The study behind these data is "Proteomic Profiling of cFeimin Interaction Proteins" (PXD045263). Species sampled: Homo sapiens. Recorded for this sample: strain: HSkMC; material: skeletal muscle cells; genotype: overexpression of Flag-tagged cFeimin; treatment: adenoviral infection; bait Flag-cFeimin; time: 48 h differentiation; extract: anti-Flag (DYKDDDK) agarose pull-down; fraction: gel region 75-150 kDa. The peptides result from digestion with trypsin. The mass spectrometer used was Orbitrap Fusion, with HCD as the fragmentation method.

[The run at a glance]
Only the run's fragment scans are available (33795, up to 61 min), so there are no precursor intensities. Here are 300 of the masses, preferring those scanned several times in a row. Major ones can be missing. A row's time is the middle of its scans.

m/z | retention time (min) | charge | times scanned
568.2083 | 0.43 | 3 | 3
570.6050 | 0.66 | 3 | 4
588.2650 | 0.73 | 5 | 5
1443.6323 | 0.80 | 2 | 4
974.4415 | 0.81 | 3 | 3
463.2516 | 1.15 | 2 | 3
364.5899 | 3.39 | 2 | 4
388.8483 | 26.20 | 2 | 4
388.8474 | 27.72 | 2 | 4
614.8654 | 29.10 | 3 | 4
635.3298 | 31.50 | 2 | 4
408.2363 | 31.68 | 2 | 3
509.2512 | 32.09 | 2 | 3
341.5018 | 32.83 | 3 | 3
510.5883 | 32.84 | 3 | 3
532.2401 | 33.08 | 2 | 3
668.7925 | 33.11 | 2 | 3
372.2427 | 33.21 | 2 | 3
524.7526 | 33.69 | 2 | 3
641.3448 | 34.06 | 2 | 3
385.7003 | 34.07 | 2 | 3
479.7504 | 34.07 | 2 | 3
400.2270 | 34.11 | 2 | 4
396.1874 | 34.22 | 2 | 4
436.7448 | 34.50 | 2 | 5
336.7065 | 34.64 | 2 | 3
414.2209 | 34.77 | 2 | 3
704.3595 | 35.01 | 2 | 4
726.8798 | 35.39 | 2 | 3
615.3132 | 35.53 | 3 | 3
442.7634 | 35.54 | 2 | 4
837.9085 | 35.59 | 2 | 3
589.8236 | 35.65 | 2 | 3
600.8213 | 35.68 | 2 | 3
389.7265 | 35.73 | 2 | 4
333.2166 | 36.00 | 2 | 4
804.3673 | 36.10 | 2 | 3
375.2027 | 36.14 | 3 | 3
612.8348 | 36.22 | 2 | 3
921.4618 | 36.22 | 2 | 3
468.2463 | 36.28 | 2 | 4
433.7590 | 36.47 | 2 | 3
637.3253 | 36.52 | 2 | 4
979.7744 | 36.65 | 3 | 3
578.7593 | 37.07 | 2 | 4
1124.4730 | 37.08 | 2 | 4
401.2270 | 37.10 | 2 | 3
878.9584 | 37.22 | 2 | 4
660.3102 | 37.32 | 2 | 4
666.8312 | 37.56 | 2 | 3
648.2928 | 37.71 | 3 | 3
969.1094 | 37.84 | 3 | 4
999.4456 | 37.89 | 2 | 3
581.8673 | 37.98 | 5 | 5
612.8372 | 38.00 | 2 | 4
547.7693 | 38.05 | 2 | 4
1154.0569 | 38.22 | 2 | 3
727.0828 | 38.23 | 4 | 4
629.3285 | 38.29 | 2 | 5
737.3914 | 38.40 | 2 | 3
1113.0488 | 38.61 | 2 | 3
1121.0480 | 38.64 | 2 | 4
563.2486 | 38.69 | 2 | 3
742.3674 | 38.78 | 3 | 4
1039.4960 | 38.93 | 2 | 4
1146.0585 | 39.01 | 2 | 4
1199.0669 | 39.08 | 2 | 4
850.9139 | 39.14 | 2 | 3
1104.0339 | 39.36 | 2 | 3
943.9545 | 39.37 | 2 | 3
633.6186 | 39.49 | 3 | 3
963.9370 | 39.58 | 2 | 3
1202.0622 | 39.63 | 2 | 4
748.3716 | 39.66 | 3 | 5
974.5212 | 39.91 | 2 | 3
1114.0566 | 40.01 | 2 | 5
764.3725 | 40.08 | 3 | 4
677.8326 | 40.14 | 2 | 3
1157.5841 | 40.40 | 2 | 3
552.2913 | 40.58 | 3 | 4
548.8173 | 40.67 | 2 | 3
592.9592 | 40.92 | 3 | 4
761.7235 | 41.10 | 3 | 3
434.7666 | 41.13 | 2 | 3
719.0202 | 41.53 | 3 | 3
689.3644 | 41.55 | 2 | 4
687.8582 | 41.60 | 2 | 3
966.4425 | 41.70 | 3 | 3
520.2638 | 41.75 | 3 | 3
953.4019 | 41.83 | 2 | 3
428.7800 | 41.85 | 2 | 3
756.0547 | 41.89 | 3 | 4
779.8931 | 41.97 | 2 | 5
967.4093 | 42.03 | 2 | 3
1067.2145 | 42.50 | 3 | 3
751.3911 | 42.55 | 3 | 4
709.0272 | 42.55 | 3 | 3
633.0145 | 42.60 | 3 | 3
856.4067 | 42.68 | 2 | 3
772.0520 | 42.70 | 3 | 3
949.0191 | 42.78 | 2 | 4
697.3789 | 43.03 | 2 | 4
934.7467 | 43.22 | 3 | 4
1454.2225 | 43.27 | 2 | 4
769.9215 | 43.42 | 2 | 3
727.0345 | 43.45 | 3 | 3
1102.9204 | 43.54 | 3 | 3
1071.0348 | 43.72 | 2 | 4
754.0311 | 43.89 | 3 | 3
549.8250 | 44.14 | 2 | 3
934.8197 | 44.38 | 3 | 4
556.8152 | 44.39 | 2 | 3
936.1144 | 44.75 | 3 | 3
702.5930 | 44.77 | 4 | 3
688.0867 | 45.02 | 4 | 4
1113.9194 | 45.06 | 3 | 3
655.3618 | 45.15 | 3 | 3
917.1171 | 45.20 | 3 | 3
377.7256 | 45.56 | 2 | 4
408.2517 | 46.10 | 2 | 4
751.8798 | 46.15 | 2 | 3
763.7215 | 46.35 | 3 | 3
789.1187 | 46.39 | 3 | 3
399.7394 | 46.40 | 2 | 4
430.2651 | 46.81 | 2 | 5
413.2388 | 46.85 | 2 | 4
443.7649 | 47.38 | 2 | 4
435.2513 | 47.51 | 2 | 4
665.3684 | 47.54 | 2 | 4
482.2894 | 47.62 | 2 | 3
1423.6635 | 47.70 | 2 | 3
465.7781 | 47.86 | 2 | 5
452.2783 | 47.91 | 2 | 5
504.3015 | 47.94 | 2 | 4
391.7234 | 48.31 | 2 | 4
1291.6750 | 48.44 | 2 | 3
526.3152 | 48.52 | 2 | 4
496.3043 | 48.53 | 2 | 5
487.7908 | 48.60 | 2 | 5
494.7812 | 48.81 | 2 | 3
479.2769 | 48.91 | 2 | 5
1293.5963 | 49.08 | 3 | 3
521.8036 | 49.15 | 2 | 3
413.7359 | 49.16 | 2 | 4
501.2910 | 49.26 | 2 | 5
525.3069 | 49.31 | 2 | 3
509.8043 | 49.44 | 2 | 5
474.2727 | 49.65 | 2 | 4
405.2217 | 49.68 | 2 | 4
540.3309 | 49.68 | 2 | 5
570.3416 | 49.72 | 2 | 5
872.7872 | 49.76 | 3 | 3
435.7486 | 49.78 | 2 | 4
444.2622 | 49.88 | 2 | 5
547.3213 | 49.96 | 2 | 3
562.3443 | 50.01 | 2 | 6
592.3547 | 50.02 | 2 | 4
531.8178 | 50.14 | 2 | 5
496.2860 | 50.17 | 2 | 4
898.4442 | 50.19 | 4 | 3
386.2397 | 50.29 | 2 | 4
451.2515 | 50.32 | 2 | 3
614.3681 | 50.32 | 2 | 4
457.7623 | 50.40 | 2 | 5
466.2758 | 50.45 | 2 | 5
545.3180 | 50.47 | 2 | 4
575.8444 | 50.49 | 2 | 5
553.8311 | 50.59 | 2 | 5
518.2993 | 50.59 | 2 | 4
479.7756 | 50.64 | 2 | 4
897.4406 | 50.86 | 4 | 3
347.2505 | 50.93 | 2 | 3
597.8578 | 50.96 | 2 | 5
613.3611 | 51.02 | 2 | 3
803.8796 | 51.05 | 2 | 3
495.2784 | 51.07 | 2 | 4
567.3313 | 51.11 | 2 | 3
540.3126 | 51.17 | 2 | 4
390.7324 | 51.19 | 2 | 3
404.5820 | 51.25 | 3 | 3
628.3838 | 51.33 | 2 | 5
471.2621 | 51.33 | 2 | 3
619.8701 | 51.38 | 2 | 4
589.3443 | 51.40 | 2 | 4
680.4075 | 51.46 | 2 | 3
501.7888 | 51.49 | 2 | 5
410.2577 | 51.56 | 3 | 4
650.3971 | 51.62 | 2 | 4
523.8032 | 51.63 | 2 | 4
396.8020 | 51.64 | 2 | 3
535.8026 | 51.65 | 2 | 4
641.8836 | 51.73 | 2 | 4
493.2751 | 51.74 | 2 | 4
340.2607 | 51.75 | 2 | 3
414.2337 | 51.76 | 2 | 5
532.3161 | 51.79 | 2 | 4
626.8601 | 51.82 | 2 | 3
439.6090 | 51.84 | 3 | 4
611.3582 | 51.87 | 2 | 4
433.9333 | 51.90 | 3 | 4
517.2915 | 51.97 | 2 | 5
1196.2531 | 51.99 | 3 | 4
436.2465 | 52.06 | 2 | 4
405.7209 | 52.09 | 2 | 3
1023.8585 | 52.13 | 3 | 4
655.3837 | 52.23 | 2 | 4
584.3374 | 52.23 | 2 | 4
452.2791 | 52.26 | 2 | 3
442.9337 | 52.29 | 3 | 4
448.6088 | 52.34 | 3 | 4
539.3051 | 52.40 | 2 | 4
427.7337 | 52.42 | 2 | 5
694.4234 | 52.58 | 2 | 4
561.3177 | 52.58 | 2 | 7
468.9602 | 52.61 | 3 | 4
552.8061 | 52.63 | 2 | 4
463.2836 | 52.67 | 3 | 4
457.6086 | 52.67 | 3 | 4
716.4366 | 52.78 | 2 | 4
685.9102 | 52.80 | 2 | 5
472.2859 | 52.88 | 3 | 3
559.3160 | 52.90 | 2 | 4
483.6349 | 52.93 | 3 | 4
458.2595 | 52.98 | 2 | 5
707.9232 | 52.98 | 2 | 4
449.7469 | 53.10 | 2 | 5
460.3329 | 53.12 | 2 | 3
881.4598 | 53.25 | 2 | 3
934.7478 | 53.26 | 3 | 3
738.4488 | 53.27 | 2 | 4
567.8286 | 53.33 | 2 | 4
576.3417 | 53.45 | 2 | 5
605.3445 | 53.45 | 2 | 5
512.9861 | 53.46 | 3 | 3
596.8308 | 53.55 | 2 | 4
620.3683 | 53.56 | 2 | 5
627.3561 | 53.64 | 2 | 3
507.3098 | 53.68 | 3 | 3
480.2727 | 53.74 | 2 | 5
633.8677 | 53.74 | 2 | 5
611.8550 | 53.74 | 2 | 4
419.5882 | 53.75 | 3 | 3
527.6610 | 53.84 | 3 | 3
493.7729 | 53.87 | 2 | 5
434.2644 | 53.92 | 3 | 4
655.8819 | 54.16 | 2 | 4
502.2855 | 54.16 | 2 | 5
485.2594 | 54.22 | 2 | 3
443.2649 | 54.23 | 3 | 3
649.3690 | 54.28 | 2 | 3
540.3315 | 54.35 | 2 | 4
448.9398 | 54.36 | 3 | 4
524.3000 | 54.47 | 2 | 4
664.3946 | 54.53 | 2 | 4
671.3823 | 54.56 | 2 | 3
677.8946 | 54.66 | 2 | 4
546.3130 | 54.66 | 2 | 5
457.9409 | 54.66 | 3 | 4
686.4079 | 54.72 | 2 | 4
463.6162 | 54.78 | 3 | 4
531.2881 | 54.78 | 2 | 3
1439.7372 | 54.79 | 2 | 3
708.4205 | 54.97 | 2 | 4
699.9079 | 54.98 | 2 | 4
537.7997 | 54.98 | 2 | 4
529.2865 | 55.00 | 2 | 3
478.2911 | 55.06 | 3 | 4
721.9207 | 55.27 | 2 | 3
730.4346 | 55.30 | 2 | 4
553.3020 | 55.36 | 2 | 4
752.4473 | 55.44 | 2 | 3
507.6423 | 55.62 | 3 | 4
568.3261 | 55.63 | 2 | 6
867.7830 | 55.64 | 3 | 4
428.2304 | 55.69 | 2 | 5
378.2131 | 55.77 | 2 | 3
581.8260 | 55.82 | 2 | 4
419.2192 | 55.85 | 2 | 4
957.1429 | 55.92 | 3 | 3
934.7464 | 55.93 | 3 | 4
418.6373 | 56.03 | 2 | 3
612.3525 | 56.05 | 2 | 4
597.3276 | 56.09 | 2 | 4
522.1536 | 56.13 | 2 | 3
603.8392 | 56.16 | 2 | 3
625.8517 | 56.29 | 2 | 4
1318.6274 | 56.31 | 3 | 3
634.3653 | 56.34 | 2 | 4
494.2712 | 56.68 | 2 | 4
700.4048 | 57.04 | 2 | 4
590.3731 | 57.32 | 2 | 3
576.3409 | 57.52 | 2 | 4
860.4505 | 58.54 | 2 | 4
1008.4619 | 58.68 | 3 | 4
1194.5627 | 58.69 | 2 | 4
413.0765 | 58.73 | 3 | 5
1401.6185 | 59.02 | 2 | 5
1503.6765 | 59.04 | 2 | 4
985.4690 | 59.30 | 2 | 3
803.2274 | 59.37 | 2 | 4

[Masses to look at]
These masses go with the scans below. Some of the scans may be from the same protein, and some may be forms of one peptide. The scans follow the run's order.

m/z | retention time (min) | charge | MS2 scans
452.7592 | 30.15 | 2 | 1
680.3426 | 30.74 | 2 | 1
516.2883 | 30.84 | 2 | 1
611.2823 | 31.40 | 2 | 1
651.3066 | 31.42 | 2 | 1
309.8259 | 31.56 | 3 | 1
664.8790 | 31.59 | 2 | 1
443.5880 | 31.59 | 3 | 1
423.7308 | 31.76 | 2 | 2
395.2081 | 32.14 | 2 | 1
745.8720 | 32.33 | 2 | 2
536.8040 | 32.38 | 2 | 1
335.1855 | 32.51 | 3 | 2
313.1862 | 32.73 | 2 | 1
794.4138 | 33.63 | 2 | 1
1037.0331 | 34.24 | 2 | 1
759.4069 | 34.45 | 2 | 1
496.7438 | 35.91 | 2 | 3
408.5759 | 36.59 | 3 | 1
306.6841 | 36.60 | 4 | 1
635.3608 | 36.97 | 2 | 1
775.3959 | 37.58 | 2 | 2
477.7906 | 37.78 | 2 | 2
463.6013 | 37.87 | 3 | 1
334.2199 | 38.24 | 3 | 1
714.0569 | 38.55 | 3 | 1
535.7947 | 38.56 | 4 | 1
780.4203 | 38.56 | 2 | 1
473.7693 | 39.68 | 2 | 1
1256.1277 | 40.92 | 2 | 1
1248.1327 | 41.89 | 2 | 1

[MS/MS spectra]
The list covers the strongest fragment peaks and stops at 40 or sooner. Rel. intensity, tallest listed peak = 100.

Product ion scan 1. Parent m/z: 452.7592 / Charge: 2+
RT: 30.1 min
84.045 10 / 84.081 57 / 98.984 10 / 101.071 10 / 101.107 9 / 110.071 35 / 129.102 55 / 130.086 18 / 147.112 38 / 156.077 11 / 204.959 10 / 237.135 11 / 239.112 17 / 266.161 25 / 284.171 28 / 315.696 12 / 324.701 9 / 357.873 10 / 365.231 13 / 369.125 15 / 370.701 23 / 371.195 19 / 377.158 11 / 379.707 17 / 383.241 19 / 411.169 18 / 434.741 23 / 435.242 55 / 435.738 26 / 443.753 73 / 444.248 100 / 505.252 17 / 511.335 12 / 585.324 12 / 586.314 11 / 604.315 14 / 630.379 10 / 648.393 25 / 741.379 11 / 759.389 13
Peptide call: QQHKVHK
Reliability: 0.99
Other contenders: none
Identified fragments:
147.112: y1
284.171: y2
383.241: y3
511.335: y4
648.393: y5
324.701: y5^2
379.707: b6^2
129.102: y1-18
130.086: y1-17
266.161: y2-18
365.231: y3-18
239.112: b2-18
377.158: b3-17
505.252: b4-17
604.315: b5-17
741.379: b6-17
370.701: b6-18^2
371.195: b6-17^2
101.071: a1
443.753: parent-18^2
444.248: parent-17^2
237.135: internal VH
84.045: immonium Q-17
84.081: immonium K-17
101.107: immonium K
110.071: immonium H

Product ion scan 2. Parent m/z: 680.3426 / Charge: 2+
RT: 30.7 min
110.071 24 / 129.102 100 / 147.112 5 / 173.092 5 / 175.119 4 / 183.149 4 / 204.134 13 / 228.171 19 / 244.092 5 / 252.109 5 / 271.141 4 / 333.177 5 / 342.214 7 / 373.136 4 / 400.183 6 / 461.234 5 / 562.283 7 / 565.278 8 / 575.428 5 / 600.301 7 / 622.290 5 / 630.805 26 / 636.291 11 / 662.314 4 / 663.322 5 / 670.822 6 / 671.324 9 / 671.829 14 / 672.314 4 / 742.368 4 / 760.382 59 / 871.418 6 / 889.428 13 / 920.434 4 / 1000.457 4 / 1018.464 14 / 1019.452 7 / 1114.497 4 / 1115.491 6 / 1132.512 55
Peptide call: VKNEEPTTQEGK
Reliability: 0.99
Other contenders: none
Identified fragments:
147.112: y1
204.134: y2
333.177: y3
461.234: y4
562.283: y5
760.382: y7
889.428: y8
1018.464: y9
1132.512: y10
630.805: y11^2
228.171: b2
342.214: b3
600.301: b5
129.102: y1-18
742.368: y7-18
871.418: y8-18
1000.457: y9-18
1114.497: y10-18
1115.491: y10-17
622.290: y11-17^2
671.829: parent-17^2
244.092: internal NE
373.136: internal NEE

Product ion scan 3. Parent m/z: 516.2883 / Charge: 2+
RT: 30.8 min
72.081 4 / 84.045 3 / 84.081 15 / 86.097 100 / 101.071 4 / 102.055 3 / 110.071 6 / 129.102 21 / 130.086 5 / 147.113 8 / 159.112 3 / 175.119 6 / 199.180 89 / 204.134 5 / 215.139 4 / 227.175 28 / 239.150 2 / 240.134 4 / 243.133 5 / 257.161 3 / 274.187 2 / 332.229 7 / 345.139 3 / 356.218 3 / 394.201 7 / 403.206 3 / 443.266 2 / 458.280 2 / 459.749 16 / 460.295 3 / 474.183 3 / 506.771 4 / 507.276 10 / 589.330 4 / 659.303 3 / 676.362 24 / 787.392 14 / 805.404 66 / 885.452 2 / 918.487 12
Peptide call: IIESEQKGK
Reliability: 0.99
Other contenders: none
Identified fragments:
147.113: y1
204.134: y2
332.229: y3
589.330: y5
676.362: y6
805.404: y7
403.206: y7^2
918.487: y8
459.749: y8^2
227.175: b2
356.218: b3
129.102: y1-18
130.086: y1-17
443.266: y4-17
787.392: y7-18
394.201: y7-18^2
199.180: a2
215.139: internal IE-28
243.133: internal IE
257.161: internal QK
345.139: internal SEQ
474.183: internal ESEQ
84.045: immonium E-18
84.081: immonium K-17
86.097: immonium L/I
101.071: immonium Q
102.055: immonium E

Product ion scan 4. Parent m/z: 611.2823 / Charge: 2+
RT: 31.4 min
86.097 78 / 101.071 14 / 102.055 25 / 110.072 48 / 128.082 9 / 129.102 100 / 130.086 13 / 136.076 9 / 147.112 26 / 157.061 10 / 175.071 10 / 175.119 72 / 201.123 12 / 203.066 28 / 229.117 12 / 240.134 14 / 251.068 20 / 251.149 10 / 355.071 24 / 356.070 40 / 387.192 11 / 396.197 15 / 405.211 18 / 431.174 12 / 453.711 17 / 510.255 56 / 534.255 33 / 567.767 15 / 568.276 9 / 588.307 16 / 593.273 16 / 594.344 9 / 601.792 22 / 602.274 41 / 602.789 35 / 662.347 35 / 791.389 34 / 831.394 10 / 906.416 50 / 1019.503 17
Peptide call: SDLDEKETER
Reliability: 0.99
Other contenders: none
Identified fragments:
175.119: y1
405.211: y3
534.255: y4
662.347: y5
791.389: y6
396.197: y6^2
906.416: y7
453.711: y7^2
1019.503: y8
510.255: y8^2
567.767: y9^2
203.066: b2
431.174: b4
175.071: a2
602.274: parent-18^2
201.123: internal DL-28
229.117: internal DL
86.097: immonium L/I
102.055: immonium E

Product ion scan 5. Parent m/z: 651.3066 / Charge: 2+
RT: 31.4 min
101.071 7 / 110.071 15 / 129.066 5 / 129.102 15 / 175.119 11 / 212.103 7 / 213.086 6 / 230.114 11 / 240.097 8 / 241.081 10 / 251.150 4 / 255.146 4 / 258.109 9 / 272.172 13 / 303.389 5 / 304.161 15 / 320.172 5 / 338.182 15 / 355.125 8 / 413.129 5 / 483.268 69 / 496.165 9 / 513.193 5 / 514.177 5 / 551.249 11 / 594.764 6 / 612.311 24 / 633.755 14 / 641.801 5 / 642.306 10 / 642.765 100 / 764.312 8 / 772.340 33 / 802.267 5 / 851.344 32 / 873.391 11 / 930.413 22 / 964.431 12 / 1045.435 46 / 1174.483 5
Peptide call: ISHLSGSGSGDER
Reliability: 0.98
Other contenders: none
Identified fragments:
175.119: y1
304.161: y2
764.312: y8
851.344: y9
964.431: y10
551.249: y11^2
594.764: y12^2
338.182: b3
320.172: b3-18
642.306: parent-18^2
110.071: immonium H

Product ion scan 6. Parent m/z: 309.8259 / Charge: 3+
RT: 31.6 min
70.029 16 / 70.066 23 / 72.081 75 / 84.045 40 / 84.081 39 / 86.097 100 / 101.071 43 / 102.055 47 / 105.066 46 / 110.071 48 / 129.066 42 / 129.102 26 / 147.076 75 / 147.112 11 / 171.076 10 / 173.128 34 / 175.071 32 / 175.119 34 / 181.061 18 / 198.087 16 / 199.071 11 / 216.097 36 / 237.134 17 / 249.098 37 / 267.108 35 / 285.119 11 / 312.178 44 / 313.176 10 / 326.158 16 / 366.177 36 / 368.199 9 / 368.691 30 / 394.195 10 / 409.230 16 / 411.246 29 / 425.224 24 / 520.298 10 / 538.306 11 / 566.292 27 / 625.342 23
Peptide call: TNSSMFLK
Reliability: 0.65
Other contenders: none
Identified fragments:
147.112: y1
538.306: y4
625.342: y5
313.176: y5^2
216.097: b2
129.102: y1-18
520.298: y4-18
198.087: b2-18
199.071: b2-17
285.119: b3-18
84.081: immonium K-17
86.097: immonium L/I

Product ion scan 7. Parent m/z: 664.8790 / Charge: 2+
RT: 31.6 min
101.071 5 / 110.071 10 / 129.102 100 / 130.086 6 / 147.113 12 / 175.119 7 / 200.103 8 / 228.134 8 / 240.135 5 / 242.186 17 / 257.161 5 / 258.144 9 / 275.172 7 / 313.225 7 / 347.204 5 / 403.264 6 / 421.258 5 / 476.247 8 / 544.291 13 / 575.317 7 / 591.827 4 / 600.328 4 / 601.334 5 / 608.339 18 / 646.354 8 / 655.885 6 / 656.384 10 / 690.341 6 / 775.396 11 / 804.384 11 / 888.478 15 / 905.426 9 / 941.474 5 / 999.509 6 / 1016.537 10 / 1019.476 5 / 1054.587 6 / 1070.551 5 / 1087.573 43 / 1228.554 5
Peptide call: LKAQLENEKQK
Reliability: 0.99
Other contenders: none
Identified fragments:
147.113: y1
275.172: y2
403.264: y3
646.354: y5
775.396: y6
888.478: y7
1016.537: y8
1087.573: y9
544.291: y9^2
608.339: y10^2
242.186: b2
313.225: b3
1054.587: b9
591.827: b10^2
129.102: y1-18
130.086: y1-17
257.161: y2-18
258.144: y2-17
999.509: y8-17
1070.551: y9-17
200.103: internal AQ
101.071: immonium Q

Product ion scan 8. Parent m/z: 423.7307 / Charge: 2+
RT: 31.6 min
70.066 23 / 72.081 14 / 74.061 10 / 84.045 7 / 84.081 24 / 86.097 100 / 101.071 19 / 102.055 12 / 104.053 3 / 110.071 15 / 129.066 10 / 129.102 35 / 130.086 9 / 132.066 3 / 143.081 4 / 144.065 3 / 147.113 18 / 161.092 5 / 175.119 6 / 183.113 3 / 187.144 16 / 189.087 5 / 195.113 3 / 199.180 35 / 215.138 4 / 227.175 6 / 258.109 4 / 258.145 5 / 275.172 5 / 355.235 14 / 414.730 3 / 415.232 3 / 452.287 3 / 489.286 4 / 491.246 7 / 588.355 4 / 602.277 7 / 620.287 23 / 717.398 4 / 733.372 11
Relative to scan 3, this peptide measures about 185.12 Da lighter. Recurring here: scan 3's b2 and y1. Shifted by that mass: scan 3's y6 to 491.246 (y4 here), y7 to 620.287 (y5 here), y8 to 733.372 (y6 here).
Peptide call: IIESEQK
Reliability: 0.99
Other contenders: none
Identified fragments:
147.113: y1
275.172: y2
491.246: y4
620.287: y5
733.372: y6
227.175: b2
129.102: y1-18
130.086: y1-17
258.145: y2-17
602.277: y5-18
199.180: a2
414.730: parent-18^2
258.109: internal EQ
84.045: immonium E-18
84.081: immonium K-17
86.097: immonium L/I
101.071: immonium Q
102.055: immonium E
415.232: parent-18^2 13C

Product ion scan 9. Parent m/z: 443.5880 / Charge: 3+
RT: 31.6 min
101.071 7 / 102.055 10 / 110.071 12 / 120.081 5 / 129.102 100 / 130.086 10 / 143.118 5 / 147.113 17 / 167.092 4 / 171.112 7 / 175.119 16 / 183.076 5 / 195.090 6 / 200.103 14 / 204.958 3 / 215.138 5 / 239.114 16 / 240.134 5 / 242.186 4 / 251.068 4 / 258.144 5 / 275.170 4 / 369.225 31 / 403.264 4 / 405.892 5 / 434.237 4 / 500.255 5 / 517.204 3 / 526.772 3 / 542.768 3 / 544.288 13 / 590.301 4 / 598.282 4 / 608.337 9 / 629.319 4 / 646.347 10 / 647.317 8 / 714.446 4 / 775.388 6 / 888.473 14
Same neutral mass as scan 7, at another charge and at about the same time. Recurring here: that scan's y1, y2, y3, y5, y6, y7, y9^2 and y10^2.
Peptide call: LKAQLENEKQK
Reliability: 0.99
Other contenders: none
Identified fragments:
147.113: y1
275.170: y2
403.264: y3
646.347: y5
775.388: y6
888.473: y7
544.288: y9^2
608.337: y10^2
405.892: y10^3
242.186: b2
129.102: y1-18
130.086: y1-17
258.144: y2-17
629.319: y5-17
500.255: y8-17^2
101.071: immonium Q
102.055: immonium E

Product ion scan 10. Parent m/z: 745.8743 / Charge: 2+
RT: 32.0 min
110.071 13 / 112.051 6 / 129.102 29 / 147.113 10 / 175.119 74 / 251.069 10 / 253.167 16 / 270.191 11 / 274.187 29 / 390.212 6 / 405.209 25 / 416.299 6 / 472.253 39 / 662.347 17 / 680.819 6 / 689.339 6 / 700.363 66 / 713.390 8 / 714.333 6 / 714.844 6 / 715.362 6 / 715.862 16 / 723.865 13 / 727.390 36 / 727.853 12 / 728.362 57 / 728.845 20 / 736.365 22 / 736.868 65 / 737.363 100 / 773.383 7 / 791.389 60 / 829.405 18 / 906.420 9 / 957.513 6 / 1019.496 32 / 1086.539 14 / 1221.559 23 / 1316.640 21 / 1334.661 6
Compared with scan 4, this peptide measures about 269.18 Da heavier. Recurring here: that scan's y1, y3, y5, y6, y7 and y8. Moved by the same mass: scan 4's b2 to 472.253 (b4 here), b4 to 700.363 (b6 here).
Peptide call: LRSDLDEKETER
Reliability: 0.99
Other contenders: none
Identified fragments:
175.119: y1
405.209: y3
662.347: y5
791.389: y6
906.420: y7
1019.496: y8
1221.559: y10
689.339: y11^2
270.191: b2
472.253: b4
700.363: b6
829.405: b7
957.513: b8
1086.539: b9
1316.640: b11
773.383: y6-18
680.819: y11-17^2
253.167: b2-17
736.868: parent-18^2
737.363: parent-17^2

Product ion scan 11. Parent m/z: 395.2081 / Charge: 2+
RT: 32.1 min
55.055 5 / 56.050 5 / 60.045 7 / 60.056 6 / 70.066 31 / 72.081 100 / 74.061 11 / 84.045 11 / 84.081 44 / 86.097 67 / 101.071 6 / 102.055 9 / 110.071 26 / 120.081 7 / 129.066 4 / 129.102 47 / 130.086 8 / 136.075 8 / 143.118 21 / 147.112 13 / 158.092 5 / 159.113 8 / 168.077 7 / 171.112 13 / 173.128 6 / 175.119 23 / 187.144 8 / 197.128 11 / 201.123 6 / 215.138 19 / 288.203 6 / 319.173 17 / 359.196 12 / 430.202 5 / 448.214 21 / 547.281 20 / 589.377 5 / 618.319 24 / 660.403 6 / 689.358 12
Peptide call: EIVESGR
Reliability: 0.95
Other contenders: none
Identified fragments:
175.119: y1
319.173: y3
448.214: y4
547.281: y5
158.092: y1-17
430.202: y4-18
102.055: a1
215.138: a2
60.045: immonium S
72.081: immonium V
84.045: immonium E-18
86.097: immonium L/I

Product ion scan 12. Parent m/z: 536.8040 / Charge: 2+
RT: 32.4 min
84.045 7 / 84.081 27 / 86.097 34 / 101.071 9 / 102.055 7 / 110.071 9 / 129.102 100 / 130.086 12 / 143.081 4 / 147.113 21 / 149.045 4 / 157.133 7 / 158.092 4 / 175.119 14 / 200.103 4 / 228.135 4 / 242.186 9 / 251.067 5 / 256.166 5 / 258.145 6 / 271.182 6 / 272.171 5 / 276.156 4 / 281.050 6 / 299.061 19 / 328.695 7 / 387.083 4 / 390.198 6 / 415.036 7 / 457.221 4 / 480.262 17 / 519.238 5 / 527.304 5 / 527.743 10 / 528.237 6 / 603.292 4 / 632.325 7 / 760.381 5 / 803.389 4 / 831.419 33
Against scan 9, this peptide measures about 256.15 Da lighter. Shared peaks include that scan's b2 and y1. Moved by the same mass, divided by the ion's charge: that scan's y5 to 390.198 (y3 here), y6 to 519.238 (y4 here), y7 to 632.325 (y5 here), y10^2 to 480.262 (y8^2 here).
Peptide call: LKAQLENEK
Reliability: 0.99
Other contenders: none
Identified fragments:
147.113: y1
276.156: y2
390.198: y3
519.238: y4
632.325: y5
760.381: y6
831.419: y7
480.262: y8^2
242.186: b2
129.102: y1-18
130.086: y1-17
258.145: y2-18
84.045: immonium E-18
84.081: immonium K-17
86.097: immonium L/I
101.071: immonium Q
102.055: immonium E

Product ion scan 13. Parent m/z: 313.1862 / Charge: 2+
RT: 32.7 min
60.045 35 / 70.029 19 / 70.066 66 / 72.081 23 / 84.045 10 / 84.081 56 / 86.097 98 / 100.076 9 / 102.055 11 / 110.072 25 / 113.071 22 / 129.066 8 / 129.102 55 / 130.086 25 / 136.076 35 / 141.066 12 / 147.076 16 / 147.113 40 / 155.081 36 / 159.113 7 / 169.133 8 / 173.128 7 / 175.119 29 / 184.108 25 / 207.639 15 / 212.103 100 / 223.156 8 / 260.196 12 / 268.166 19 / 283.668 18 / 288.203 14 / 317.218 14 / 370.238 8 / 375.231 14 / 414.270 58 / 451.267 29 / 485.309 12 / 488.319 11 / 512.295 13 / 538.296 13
Peptide call: GPGPGIK
Reliability: 0.98
Other contenders: none
Identified fragments:
147.113: y1
260.196: y2
317.218: y3
414.270: y4
207.639: y4^2
155.081: b2
212.103: b3
129.102: y1-18
130.086: y1-17
184.108: a3
268.166: internal PGI
70.066: immonium P
84.081: immonium K-17
86.097: immonium L/I

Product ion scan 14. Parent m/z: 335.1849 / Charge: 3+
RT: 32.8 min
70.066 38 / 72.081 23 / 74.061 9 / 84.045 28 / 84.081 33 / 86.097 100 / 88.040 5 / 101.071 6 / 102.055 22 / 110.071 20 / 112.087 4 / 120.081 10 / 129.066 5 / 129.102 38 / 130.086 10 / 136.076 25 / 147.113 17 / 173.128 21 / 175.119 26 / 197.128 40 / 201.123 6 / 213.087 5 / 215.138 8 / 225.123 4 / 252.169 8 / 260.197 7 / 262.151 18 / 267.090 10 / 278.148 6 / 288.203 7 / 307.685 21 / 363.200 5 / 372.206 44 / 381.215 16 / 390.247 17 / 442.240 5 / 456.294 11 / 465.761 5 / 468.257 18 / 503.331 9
Peptide call: ELEEIKSR
Reliability: 0.95
Other contenders: none
Identified fragments:
175.119: y1
262.151: y2
390.247: y3
503.331: y4
252.169: y4^2
381.215: y6^2
307.685: y5-18^2
372.206: y6-18^2
225.123: b2-18
102.055: a1
215.138: a2
84.045: immonium E-18
84.081: immonium K-17
86.097: immonium L/I
112.087: immonium R-17

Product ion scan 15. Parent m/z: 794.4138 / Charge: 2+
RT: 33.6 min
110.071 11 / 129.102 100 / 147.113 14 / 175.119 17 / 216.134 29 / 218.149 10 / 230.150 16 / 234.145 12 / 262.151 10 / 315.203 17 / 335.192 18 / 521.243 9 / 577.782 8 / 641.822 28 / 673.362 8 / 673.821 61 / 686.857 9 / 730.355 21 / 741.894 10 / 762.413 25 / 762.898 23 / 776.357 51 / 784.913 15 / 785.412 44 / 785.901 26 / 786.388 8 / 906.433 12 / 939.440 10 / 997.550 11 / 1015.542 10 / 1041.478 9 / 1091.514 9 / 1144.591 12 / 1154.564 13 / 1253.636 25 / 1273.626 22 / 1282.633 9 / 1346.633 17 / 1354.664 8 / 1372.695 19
Peptide call: KLPSAGQGANDM[+15.9949]ALAK
Reliability: 0.90
Other contenders: none
Identified fragments:
147.113: y1
218.149: y2
906.433: y9
1091.514: y11
1346.633: y14
673.821: y14^2
730.355: y15^2
129.102: y1-18
785.412: y8-64
1282.633: y14-64
641.822: y14-64^2
762.413: parent-64^2
785.901: parent-17^2

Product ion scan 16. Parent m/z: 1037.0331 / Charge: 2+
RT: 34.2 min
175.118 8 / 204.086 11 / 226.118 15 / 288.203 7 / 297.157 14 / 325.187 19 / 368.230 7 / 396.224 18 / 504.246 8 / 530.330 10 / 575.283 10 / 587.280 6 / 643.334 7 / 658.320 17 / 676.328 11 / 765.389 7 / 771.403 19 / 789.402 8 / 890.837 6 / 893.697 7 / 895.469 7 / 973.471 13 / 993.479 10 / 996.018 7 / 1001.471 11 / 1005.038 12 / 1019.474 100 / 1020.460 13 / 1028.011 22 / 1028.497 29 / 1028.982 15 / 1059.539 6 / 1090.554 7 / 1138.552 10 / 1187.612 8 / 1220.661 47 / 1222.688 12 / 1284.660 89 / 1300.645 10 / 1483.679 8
Peptide call: no confident match

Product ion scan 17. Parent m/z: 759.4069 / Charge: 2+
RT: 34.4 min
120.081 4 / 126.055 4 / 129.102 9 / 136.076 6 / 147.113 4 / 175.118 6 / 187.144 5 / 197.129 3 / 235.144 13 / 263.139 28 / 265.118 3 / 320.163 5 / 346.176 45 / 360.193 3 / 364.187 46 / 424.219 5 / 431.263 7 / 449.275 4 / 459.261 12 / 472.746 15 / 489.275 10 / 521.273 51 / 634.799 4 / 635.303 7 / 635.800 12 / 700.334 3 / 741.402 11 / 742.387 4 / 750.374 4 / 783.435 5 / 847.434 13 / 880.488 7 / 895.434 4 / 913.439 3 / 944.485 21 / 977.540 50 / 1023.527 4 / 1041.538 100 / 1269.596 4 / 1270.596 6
Peptide call: VYTIPPPKEQM[+15.9949]AK
Reliability: 0.99
Other contenders: none
Identified fragments:
147.113: y1
750.374: y6
847.434: y7
424.219: y7^2
944.485: y8
472.746: y8^2
1041.538: y9
521.273: y9^2
263.139: b2
364.187: b3
129.102: y1-18
783.435: y7-64
880.488: y8-64
977.540: y9-64
1023.527: y9-18
489.275: y9-64^2
346.176: b3-18
459.261: b4-18
235.144: a2
265.118: internal YT
136.076: immonium Y

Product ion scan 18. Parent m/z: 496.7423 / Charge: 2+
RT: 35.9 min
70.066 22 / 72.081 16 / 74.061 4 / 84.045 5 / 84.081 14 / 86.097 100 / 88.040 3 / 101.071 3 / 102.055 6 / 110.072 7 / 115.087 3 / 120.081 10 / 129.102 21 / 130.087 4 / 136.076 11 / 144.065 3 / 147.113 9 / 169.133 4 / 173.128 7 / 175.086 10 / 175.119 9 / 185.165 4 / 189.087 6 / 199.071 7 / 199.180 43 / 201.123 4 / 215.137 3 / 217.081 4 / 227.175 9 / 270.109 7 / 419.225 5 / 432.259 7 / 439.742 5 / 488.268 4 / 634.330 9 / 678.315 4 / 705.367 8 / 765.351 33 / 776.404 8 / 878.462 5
Peptide call: DTAAW[+15.9949]TVGR
Reliability: 0.90
Other contenders: none
Identified fragments:
175.119: y1
432.259: y4
634.330: y5
705.367: y6
776.404: y7
217.081: b2
199.071: b2-18
270.109: b3-18
88.040: a1
189.087: a2
72.081: immonium V
74.061: immonium T

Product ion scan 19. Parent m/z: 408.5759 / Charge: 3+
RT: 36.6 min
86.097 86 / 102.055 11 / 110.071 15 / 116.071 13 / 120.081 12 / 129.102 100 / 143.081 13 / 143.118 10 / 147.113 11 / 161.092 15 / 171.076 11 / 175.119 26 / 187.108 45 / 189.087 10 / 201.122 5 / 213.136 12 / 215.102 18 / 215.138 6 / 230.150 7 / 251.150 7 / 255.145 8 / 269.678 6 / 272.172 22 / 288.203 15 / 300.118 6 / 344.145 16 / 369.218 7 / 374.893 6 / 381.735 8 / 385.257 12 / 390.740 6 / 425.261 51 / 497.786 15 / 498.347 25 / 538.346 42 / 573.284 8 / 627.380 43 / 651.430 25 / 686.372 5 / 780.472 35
Peptide call: TKDVEILHLR
Reliability: 0.99
Other contenders: none
Identified fragments:
175.119: y1
288.203: y2
425.261: y3
213.136: y3^2
538.346: y4
269.678: y4^2
651.430: y5
780.472: y6
390.740: y6^2
497.786: y8^2
374.893: y9^3
230.150: b2
573.284: b5
686.372: b6
381.735: y6-18^2
187.108: internal DV-28
215.102: internal DV
251.150: internal LH
344.145: internal DVE
86.097: immonium L/I
102.055: immonium E
110.071: immonium H

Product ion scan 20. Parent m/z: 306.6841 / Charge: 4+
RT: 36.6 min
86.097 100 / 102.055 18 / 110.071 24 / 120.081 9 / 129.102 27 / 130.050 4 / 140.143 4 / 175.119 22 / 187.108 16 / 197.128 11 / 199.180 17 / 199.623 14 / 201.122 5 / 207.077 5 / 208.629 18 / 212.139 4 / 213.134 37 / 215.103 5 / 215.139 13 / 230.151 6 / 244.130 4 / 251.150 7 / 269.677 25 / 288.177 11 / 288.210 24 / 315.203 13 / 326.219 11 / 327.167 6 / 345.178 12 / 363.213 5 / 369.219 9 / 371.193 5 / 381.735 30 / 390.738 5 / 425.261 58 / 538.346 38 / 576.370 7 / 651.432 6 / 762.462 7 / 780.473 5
The same neutral mass as scan 19, in a different charge state and at about the same time. Recurring here: that scan's y1, y3, y3^2, y4, y4^2, y5, y6 and y6^2.
Peptide call: TKDVEILHLR
Reliability: 0.99
Other contenders: none
Identified fragments:
175.119: y1
425.261: y3
213.134: y3^2
538.346: y4
269.677: y4^2
651.432: y5
326.219: y5^2
780.473: y6
390.738: y6^2
230.151: b2
345.178: b3
762.462: y6-18
381.735: y6-18^2
212.139: b2-18
327.167: b3-18
187.108: internal DV-28
215.103: internal DV
244.130: internal KD
251.150: internal LH
86.097: immonium L/I
102.055: immonium E
110.071: immonium H

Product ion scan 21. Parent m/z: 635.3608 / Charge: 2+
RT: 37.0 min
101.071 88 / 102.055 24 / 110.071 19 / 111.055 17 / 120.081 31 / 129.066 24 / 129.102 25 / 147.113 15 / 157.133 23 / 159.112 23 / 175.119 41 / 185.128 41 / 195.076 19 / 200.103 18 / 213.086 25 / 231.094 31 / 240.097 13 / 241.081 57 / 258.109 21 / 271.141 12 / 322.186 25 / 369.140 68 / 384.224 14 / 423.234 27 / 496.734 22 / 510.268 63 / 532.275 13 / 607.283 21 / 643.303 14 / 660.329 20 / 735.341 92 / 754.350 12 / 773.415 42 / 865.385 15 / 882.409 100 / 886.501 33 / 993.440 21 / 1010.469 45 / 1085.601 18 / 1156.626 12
Peptide call: IAAQLLQQEQK
Reliability: 0.99
Other contenders: none
Identified fragments:
147.113: y1
532.275: y4
660.329: y5
773.415: y6
886.501: y7
1085.601: y9
1156.626: y10
185.128: b2
384.224: b4
129.102: y1-18
643.303: y5-17
157.133: a2
101.071: immonium Q
102.055: immonium E

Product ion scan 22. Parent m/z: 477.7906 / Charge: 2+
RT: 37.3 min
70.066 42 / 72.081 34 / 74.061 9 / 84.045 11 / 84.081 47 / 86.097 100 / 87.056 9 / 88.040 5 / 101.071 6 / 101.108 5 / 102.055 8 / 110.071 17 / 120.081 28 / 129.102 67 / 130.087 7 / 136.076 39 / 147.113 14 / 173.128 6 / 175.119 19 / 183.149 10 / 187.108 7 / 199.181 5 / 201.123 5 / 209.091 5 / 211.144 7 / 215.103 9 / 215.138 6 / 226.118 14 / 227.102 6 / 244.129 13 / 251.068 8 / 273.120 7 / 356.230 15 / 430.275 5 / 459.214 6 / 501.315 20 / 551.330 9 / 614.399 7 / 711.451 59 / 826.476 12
Peptide call: KDPLAALAR
Reliability: 0.99
Other contenders: none
Identified fragments:
175.119: y1
430.275: y4
501.315: y5
614.399: y6
711.451: y7
356.230: y7^2
826.476: y8
244.129: b2
226.118: b2-18
227.102: b2-17
101.108: a1
183.149: internal PL-28
211.144: internal PL
70.066: immonium P
84.081: immonium K-17
86.097: immonium L/I
88.040: immonium D

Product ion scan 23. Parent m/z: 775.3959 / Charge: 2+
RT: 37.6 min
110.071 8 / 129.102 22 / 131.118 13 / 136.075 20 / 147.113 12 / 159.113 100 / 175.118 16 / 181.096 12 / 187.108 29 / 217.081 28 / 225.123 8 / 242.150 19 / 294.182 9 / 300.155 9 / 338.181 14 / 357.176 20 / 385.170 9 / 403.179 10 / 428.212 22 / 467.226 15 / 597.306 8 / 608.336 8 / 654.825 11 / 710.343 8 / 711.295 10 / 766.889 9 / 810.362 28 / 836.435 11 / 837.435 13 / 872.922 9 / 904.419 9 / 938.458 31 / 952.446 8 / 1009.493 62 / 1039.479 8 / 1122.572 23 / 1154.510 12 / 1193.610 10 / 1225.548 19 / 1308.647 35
Peptide call: LQDAIAKVEDEYR
Reliability: 0.99
Other contenders: none
Identified fragments:
175.118: y1
338.181: y2
467.226: y3
711.295: y5
810.362: y6
938.458: y7
1009.493: y8
1122.572: y9
1193.610: y10
597.306: y10^2
1308.647: y11
654.825: y11^2
242.150: b2
357.176: b3
428.212: b4
710.343: y12-17^2
225.123: b2-17
766.889: parent-17^2
300.155: internal DAI
136.075: immonium Y

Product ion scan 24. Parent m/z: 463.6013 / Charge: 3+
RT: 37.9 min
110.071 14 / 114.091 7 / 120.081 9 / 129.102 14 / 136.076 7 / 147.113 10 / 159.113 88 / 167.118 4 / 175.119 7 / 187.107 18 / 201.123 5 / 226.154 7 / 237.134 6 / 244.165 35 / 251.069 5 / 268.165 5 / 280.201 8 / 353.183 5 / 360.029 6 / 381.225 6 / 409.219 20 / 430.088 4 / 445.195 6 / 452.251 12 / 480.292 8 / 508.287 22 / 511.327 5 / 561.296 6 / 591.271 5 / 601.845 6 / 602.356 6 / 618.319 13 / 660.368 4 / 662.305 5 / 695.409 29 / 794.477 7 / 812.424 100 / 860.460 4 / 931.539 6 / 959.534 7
Peptide call: SVASIHVPSPAVPK
Reliability: 0.99
Other contenders: none
Identified fragments:
147.113: y1
244.165: y2
511.327: y5
695.409: y7
794.477: y8
931.539: y9
601.845: y12^2
187.107: b2
129.102: y1-18
226.154: y2-18
860.460: b9-18
159.113: a2
201.123: internal SI
237.134: internal HV
268.165: internal PAV
353.183: internal PSPA
409.219: internal ASIH
452.251: internal PSPAV
110.071: immonium H

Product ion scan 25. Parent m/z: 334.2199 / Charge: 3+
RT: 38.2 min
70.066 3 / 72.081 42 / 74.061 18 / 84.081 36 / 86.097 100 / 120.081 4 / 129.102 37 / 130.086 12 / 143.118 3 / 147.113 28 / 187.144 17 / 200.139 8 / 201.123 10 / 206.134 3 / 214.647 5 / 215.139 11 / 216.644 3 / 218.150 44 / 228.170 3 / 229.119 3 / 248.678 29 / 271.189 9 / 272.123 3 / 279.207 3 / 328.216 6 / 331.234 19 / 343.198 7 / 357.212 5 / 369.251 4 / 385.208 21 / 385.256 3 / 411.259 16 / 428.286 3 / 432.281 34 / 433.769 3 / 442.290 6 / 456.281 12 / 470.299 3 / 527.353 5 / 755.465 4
Peptide call: VKDLLTLAK
Reliability: 0.99
Other contenders: none
Identified fragments:
147.113: y1
74.061: y1^2
218.150: y2
331.234: y3
432.281: y4
216.644: y4^2
228.170: b2
343.198: b3
456.281: b4
129.102: y1-18
130.086: y1-17
200.139: y2-18
201.123: y2-17
527.353: y5-18
755.465: y7-18
428.286: a4
328.216: parent-18^3
187.144: internal LT-28
215.139: internal LT
229.119: internal DL
357.212: internal KDL
470.299: internal KDLL
72.081: immonium V
84.081: immonium K-17
86.097: immonium L/I

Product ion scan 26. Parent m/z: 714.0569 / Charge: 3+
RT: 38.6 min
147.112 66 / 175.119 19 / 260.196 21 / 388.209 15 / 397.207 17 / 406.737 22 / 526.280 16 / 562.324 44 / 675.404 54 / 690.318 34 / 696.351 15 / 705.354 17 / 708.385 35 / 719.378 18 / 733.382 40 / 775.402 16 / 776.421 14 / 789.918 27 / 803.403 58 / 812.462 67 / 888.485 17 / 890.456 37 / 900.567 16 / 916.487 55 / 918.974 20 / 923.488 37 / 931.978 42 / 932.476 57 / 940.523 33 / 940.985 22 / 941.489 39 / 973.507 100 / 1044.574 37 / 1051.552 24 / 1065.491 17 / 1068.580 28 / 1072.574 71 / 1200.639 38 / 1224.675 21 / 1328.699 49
Peptide call: FEREQLLGVQQHLSNTLK
Reliability: 0.99
Other contenders: none
Identified fragments:
147.112: y1
260.196: y2
562.324: y5
675.404: y6
812.462: y7
406.737: y7^2
940.523: y8
1068.580: y9
1224.675: y11
690.318: b5
803.403: b6
916.487: b7
973.507: b8
1072.574: b9
1200.639: b10
1328.699: b11
733.382: b12^2
789.918: b13^2
890.456: b15^2
940.985: b16^2
923.488: y8-17
1051.552: y9-17
526.280: y9-17^2
931.978: b16-18^2
932.476: b16-17^2
708.385: parent-17^3
941.489: b16^2 13C

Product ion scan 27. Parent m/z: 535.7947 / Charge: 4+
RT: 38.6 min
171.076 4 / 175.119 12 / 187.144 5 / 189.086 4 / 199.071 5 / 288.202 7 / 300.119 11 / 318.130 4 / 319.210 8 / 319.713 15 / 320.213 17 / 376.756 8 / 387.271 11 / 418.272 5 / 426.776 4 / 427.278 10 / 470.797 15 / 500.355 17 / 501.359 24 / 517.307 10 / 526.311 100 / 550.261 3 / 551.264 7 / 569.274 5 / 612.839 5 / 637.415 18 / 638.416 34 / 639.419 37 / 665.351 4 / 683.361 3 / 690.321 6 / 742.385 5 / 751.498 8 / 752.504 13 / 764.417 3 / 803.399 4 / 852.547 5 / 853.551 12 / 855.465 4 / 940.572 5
Peptide call: FEREQLLGVQQHLSNTLK
Reliability: 0.60
Other contenders: none
Identified fragments:
612.839: y11^2
690.321: b5
803.399: b6
665.351: b17^3

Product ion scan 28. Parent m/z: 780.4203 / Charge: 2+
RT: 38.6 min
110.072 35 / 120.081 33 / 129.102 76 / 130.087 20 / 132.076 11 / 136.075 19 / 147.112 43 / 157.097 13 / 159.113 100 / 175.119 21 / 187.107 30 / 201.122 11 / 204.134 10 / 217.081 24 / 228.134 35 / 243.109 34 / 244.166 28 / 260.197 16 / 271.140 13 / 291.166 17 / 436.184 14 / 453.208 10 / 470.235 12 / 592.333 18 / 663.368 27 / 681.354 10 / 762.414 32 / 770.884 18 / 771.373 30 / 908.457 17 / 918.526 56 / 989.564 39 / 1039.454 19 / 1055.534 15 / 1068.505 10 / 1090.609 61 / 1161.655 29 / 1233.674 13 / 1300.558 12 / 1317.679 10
Peptide call: GVNQATAGVVASTISGK
Reliability: 0.99
Other contenders: none
Identified fragments:
147.112: y1
204.134: y2
291.166: y3
592.333: y6
663.368: y7
918.526: y10
989.564: y11
1090.609: y12
1161.655: y13
157.097: b2
271.140: b3
470.235: b5
1055.534: b12
130.087: y1-17
187.107: y2-17
453.208: b5-17
129.102: a2
201.122: internal IS
228.134: internal AGV
243.109: internal NQ

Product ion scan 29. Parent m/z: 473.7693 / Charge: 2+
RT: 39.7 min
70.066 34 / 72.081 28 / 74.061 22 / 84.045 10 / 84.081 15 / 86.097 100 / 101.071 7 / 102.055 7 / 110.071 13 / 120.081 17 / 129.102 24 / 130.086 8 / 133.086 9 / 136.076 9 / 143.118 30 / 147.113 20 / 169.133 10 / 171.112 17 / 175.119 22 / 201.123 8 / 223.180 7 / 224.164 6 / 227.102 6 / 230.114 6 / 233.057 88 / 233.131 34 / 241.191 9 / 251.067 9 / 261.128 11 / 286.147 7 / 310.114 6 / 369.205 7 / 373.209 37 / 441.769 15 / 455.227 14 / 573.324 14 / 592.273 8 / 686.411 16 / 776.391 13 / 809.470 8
Peptide call: M[+15.9949]LLSLPEK
Reliability: 0.99
Other contenders: none
Identified fragments:
147.113: y1
373.209: y3
573.324: y5
686.411: y6
261.128: b2
129.102: y1-18
130.086: y1-17
233.131: a2
441.769: parent-64^2
70.066: immonium P
84.045: immonium E-18
84.081: immonium K-17
86.097: immonium L/I
102.055: immonium E

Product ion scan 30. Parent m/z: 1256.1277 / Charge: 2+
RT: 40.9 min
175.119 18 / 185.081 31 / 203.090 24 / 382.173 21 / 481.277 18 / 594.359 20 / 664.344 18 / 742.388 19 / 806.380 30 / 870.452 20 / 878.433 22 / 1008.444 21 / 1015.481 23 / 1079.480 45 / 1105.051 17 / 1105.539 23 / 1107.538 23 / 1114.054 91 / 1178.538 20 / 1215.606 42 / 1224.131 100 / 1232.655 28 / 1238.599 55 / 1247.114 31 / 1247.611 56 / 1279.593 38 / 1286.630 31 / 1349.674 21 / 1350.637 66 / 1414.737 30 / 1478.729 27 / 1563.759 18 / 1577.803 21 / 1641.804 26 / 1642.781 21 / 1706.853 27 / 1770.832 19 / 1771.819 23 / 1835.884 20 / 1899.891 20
Peptide call: AALAATLEEYKATVASDQIEM[+15.9949]NR
Reliability: 0.99
Other contenders: none
Identified fragments:
175.119: y1
806.380: y6
1008.444: y8
1079.480: y9
1178.538: y10
1279.593: y11
1350.637: y12
1478.729: y13
1641.804: y14
1770.832: y15
1899.891: y16
870.452: b9
1232.655: b12
742.388: y6-64
1015.481: y9-64
1286.630: y12-64
1577.803: y14-64
1835.884: y16-64
481.277: b6-18
594.359: b7-18
1215.606: b12-17
1414.737: b14-18
1224.131: parent-64^2
1247.114: parent-18^2
1247.611: parent-17^2

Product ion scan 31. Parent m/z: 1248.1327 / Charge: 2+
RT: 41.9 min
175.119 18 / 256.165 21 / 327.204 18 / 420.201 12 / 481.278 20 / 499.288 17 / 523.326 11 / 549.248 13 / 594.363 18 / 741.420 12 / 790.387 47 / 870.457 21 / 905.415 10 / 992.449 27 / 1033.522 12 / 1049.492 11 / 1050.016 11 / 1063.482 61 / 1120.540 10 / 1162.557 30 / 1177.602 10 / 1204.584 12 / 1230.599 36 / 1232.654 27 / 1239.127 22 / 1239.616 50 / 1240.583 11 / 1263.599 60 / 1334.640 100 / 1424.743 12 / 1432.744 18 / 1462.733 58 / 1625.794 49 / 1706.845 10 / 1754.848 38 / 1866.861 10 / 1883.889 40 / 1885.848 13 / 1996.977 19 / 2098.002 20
Relative to scan 30, this peptide measures about 15.99 Da lighter. The peaks in common include scan 30's b9, b12 and y1. Moved by the same mass: that scan's y6 to 790.387, y8 to 992.449, y9 to 1063.482, y10 to 1162.557, y11 to 1263.599.
Peptide call: AALAATLEEYKATVASDQIEMNR
Reliability: 0.99
Other contenders: none
Identified fragments:
175.119: y1
420.201: y3
549.248: y4
790.387: y6
905.415: y7
992.449: y8
1063.482: y9
1162.557: y10
1263.599: y11
1334.640: y12
1462.733: y13
1625.794: y14
1754.848: y15
1883.889: y16
1996.977: y17
2098.002: y18
1049.492: y18^2
1120.540: y20^2
256.165: b3
327.204: b4
499.288: b6
741.420: b8
870.457: b9
1033.522: b10
1232.654: b12
1866.861: y16-17
481.278: b6-18
594.363: b7-18
1239.127: parent-18^2
1239.616: parent-17^2

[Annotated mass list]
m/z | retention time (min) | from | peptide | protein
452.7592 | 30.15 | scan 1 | QQHKVHK | THOC2
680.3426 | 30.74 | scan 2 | VKNEEPTTQEGK | SPECC1
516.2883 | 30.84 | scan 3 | IIESEQKGK | SPECC1L
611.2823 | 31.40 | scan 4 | SDLDEKETER | SPECC1L
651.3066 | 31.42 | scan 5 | ISHLSGSGSGDER | RBM15
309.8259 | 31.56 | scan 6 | TNSSMFLK (uncertain) | COG5, if the peptide is right
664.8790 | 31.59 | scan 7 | LKAQLENEKQK | SPECC1L
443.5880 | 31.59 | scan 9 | LKAQLENEKQK | SPECC1L
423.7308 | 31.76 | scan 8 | IIESEQK | SPECC1L
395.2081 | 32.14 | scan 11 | EIVESGR | HIP1 (or a close relative)
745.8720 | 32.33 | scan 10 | LRSDLDEKETER | SPECC1L
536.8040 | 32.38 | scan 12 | LKAQLENEK | SPECC1L
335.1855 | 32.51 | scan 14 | ELEEIKSR | SPECC1L
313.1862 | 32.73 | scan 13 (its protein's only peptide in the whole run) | GPGPGIK | ST6GAL1 (rests on one peptide)
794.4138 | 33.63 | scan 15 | KLPSAGQGANDM[+15.9949]ALAK | SPECC1L
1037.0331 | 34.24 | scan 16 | unassigned | -
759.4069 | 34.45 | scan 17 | VYTIPPPKEQM[+15.9949]AK | -
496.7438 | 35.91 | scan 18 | DTAAW[+15.9949]TVGR | KPNB1
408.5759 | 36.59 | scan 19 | TKDVEILHLR | SPECC1L
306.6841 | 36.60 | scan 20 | TKDVEILHLR | SPECC1L
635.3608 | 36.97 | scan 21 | IAAQLLQQEQK | LRCH2
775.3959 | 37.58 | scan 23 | LQDAIAKVEDEYR | SPECC1L
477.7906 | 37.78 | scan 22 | KDPLAALAR | SPECC1
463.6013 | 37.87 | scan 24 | SVASIHVPSPAVPK | LRCH2 (or a close relative)
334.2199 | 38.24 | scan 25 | VKDLLTLAK | SPECC1L
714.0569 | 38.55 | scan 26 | FEREQLLGVQQHLSNTLK | SPECC1L
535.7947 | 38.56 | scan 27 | FEREQLLGVQQHLSNTLK (uncertain) | SPECC1L, if the peptide is right
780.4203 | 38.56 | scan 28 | GVNQATAGVVASTISGK | HIP1
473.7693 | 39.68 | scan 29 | M[+15.9949]LLSLPEK | CCAR2
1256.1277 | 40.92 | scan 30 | AALAATLEEYKATVASDQIEM[+15.9949]NR | SPECC1L
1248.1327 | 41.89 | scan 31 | AALAATLEEYKATVASDQIEMNR | SPECC1L

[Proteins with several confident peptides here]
- Scans 2 and 22: 2 peptides of Cytospin-B (SPECC1, Q5M775). These scans cover residues 451-462 and 950-958 of its 1068 residues.
- Scans 3, 4, 7, 8, 9, 10, 12, 14, 15, 19, 20, 23, 25, 26, 30 and 31: 13 peptides of Cytospin-A (SPECC1L, Q69YQ0). These scans cover residues 137-152, 185-203, 504-521, 547-589, 640-652, 672-683 and 791-798 of its 1117 residues. Scan 27 may belong here too.
- Scans 11 and 28: 2 peptides of Huntingtin-interacting protein 1 (HIP1, O00291). These scans cover residues 847-853 and 941-957 of its 1037 residues. 1 of the peptides could also come from a close relative.
- Scans 21 and 24: 2 peptides of Leucine-rich repeat and calponin homology domain-containing protein 2 (LRCH2, Q5VUJ6). These scans cover residues 476-486 and 689-702 of its 765 residues. 1 of the peptides could also come from a close relative.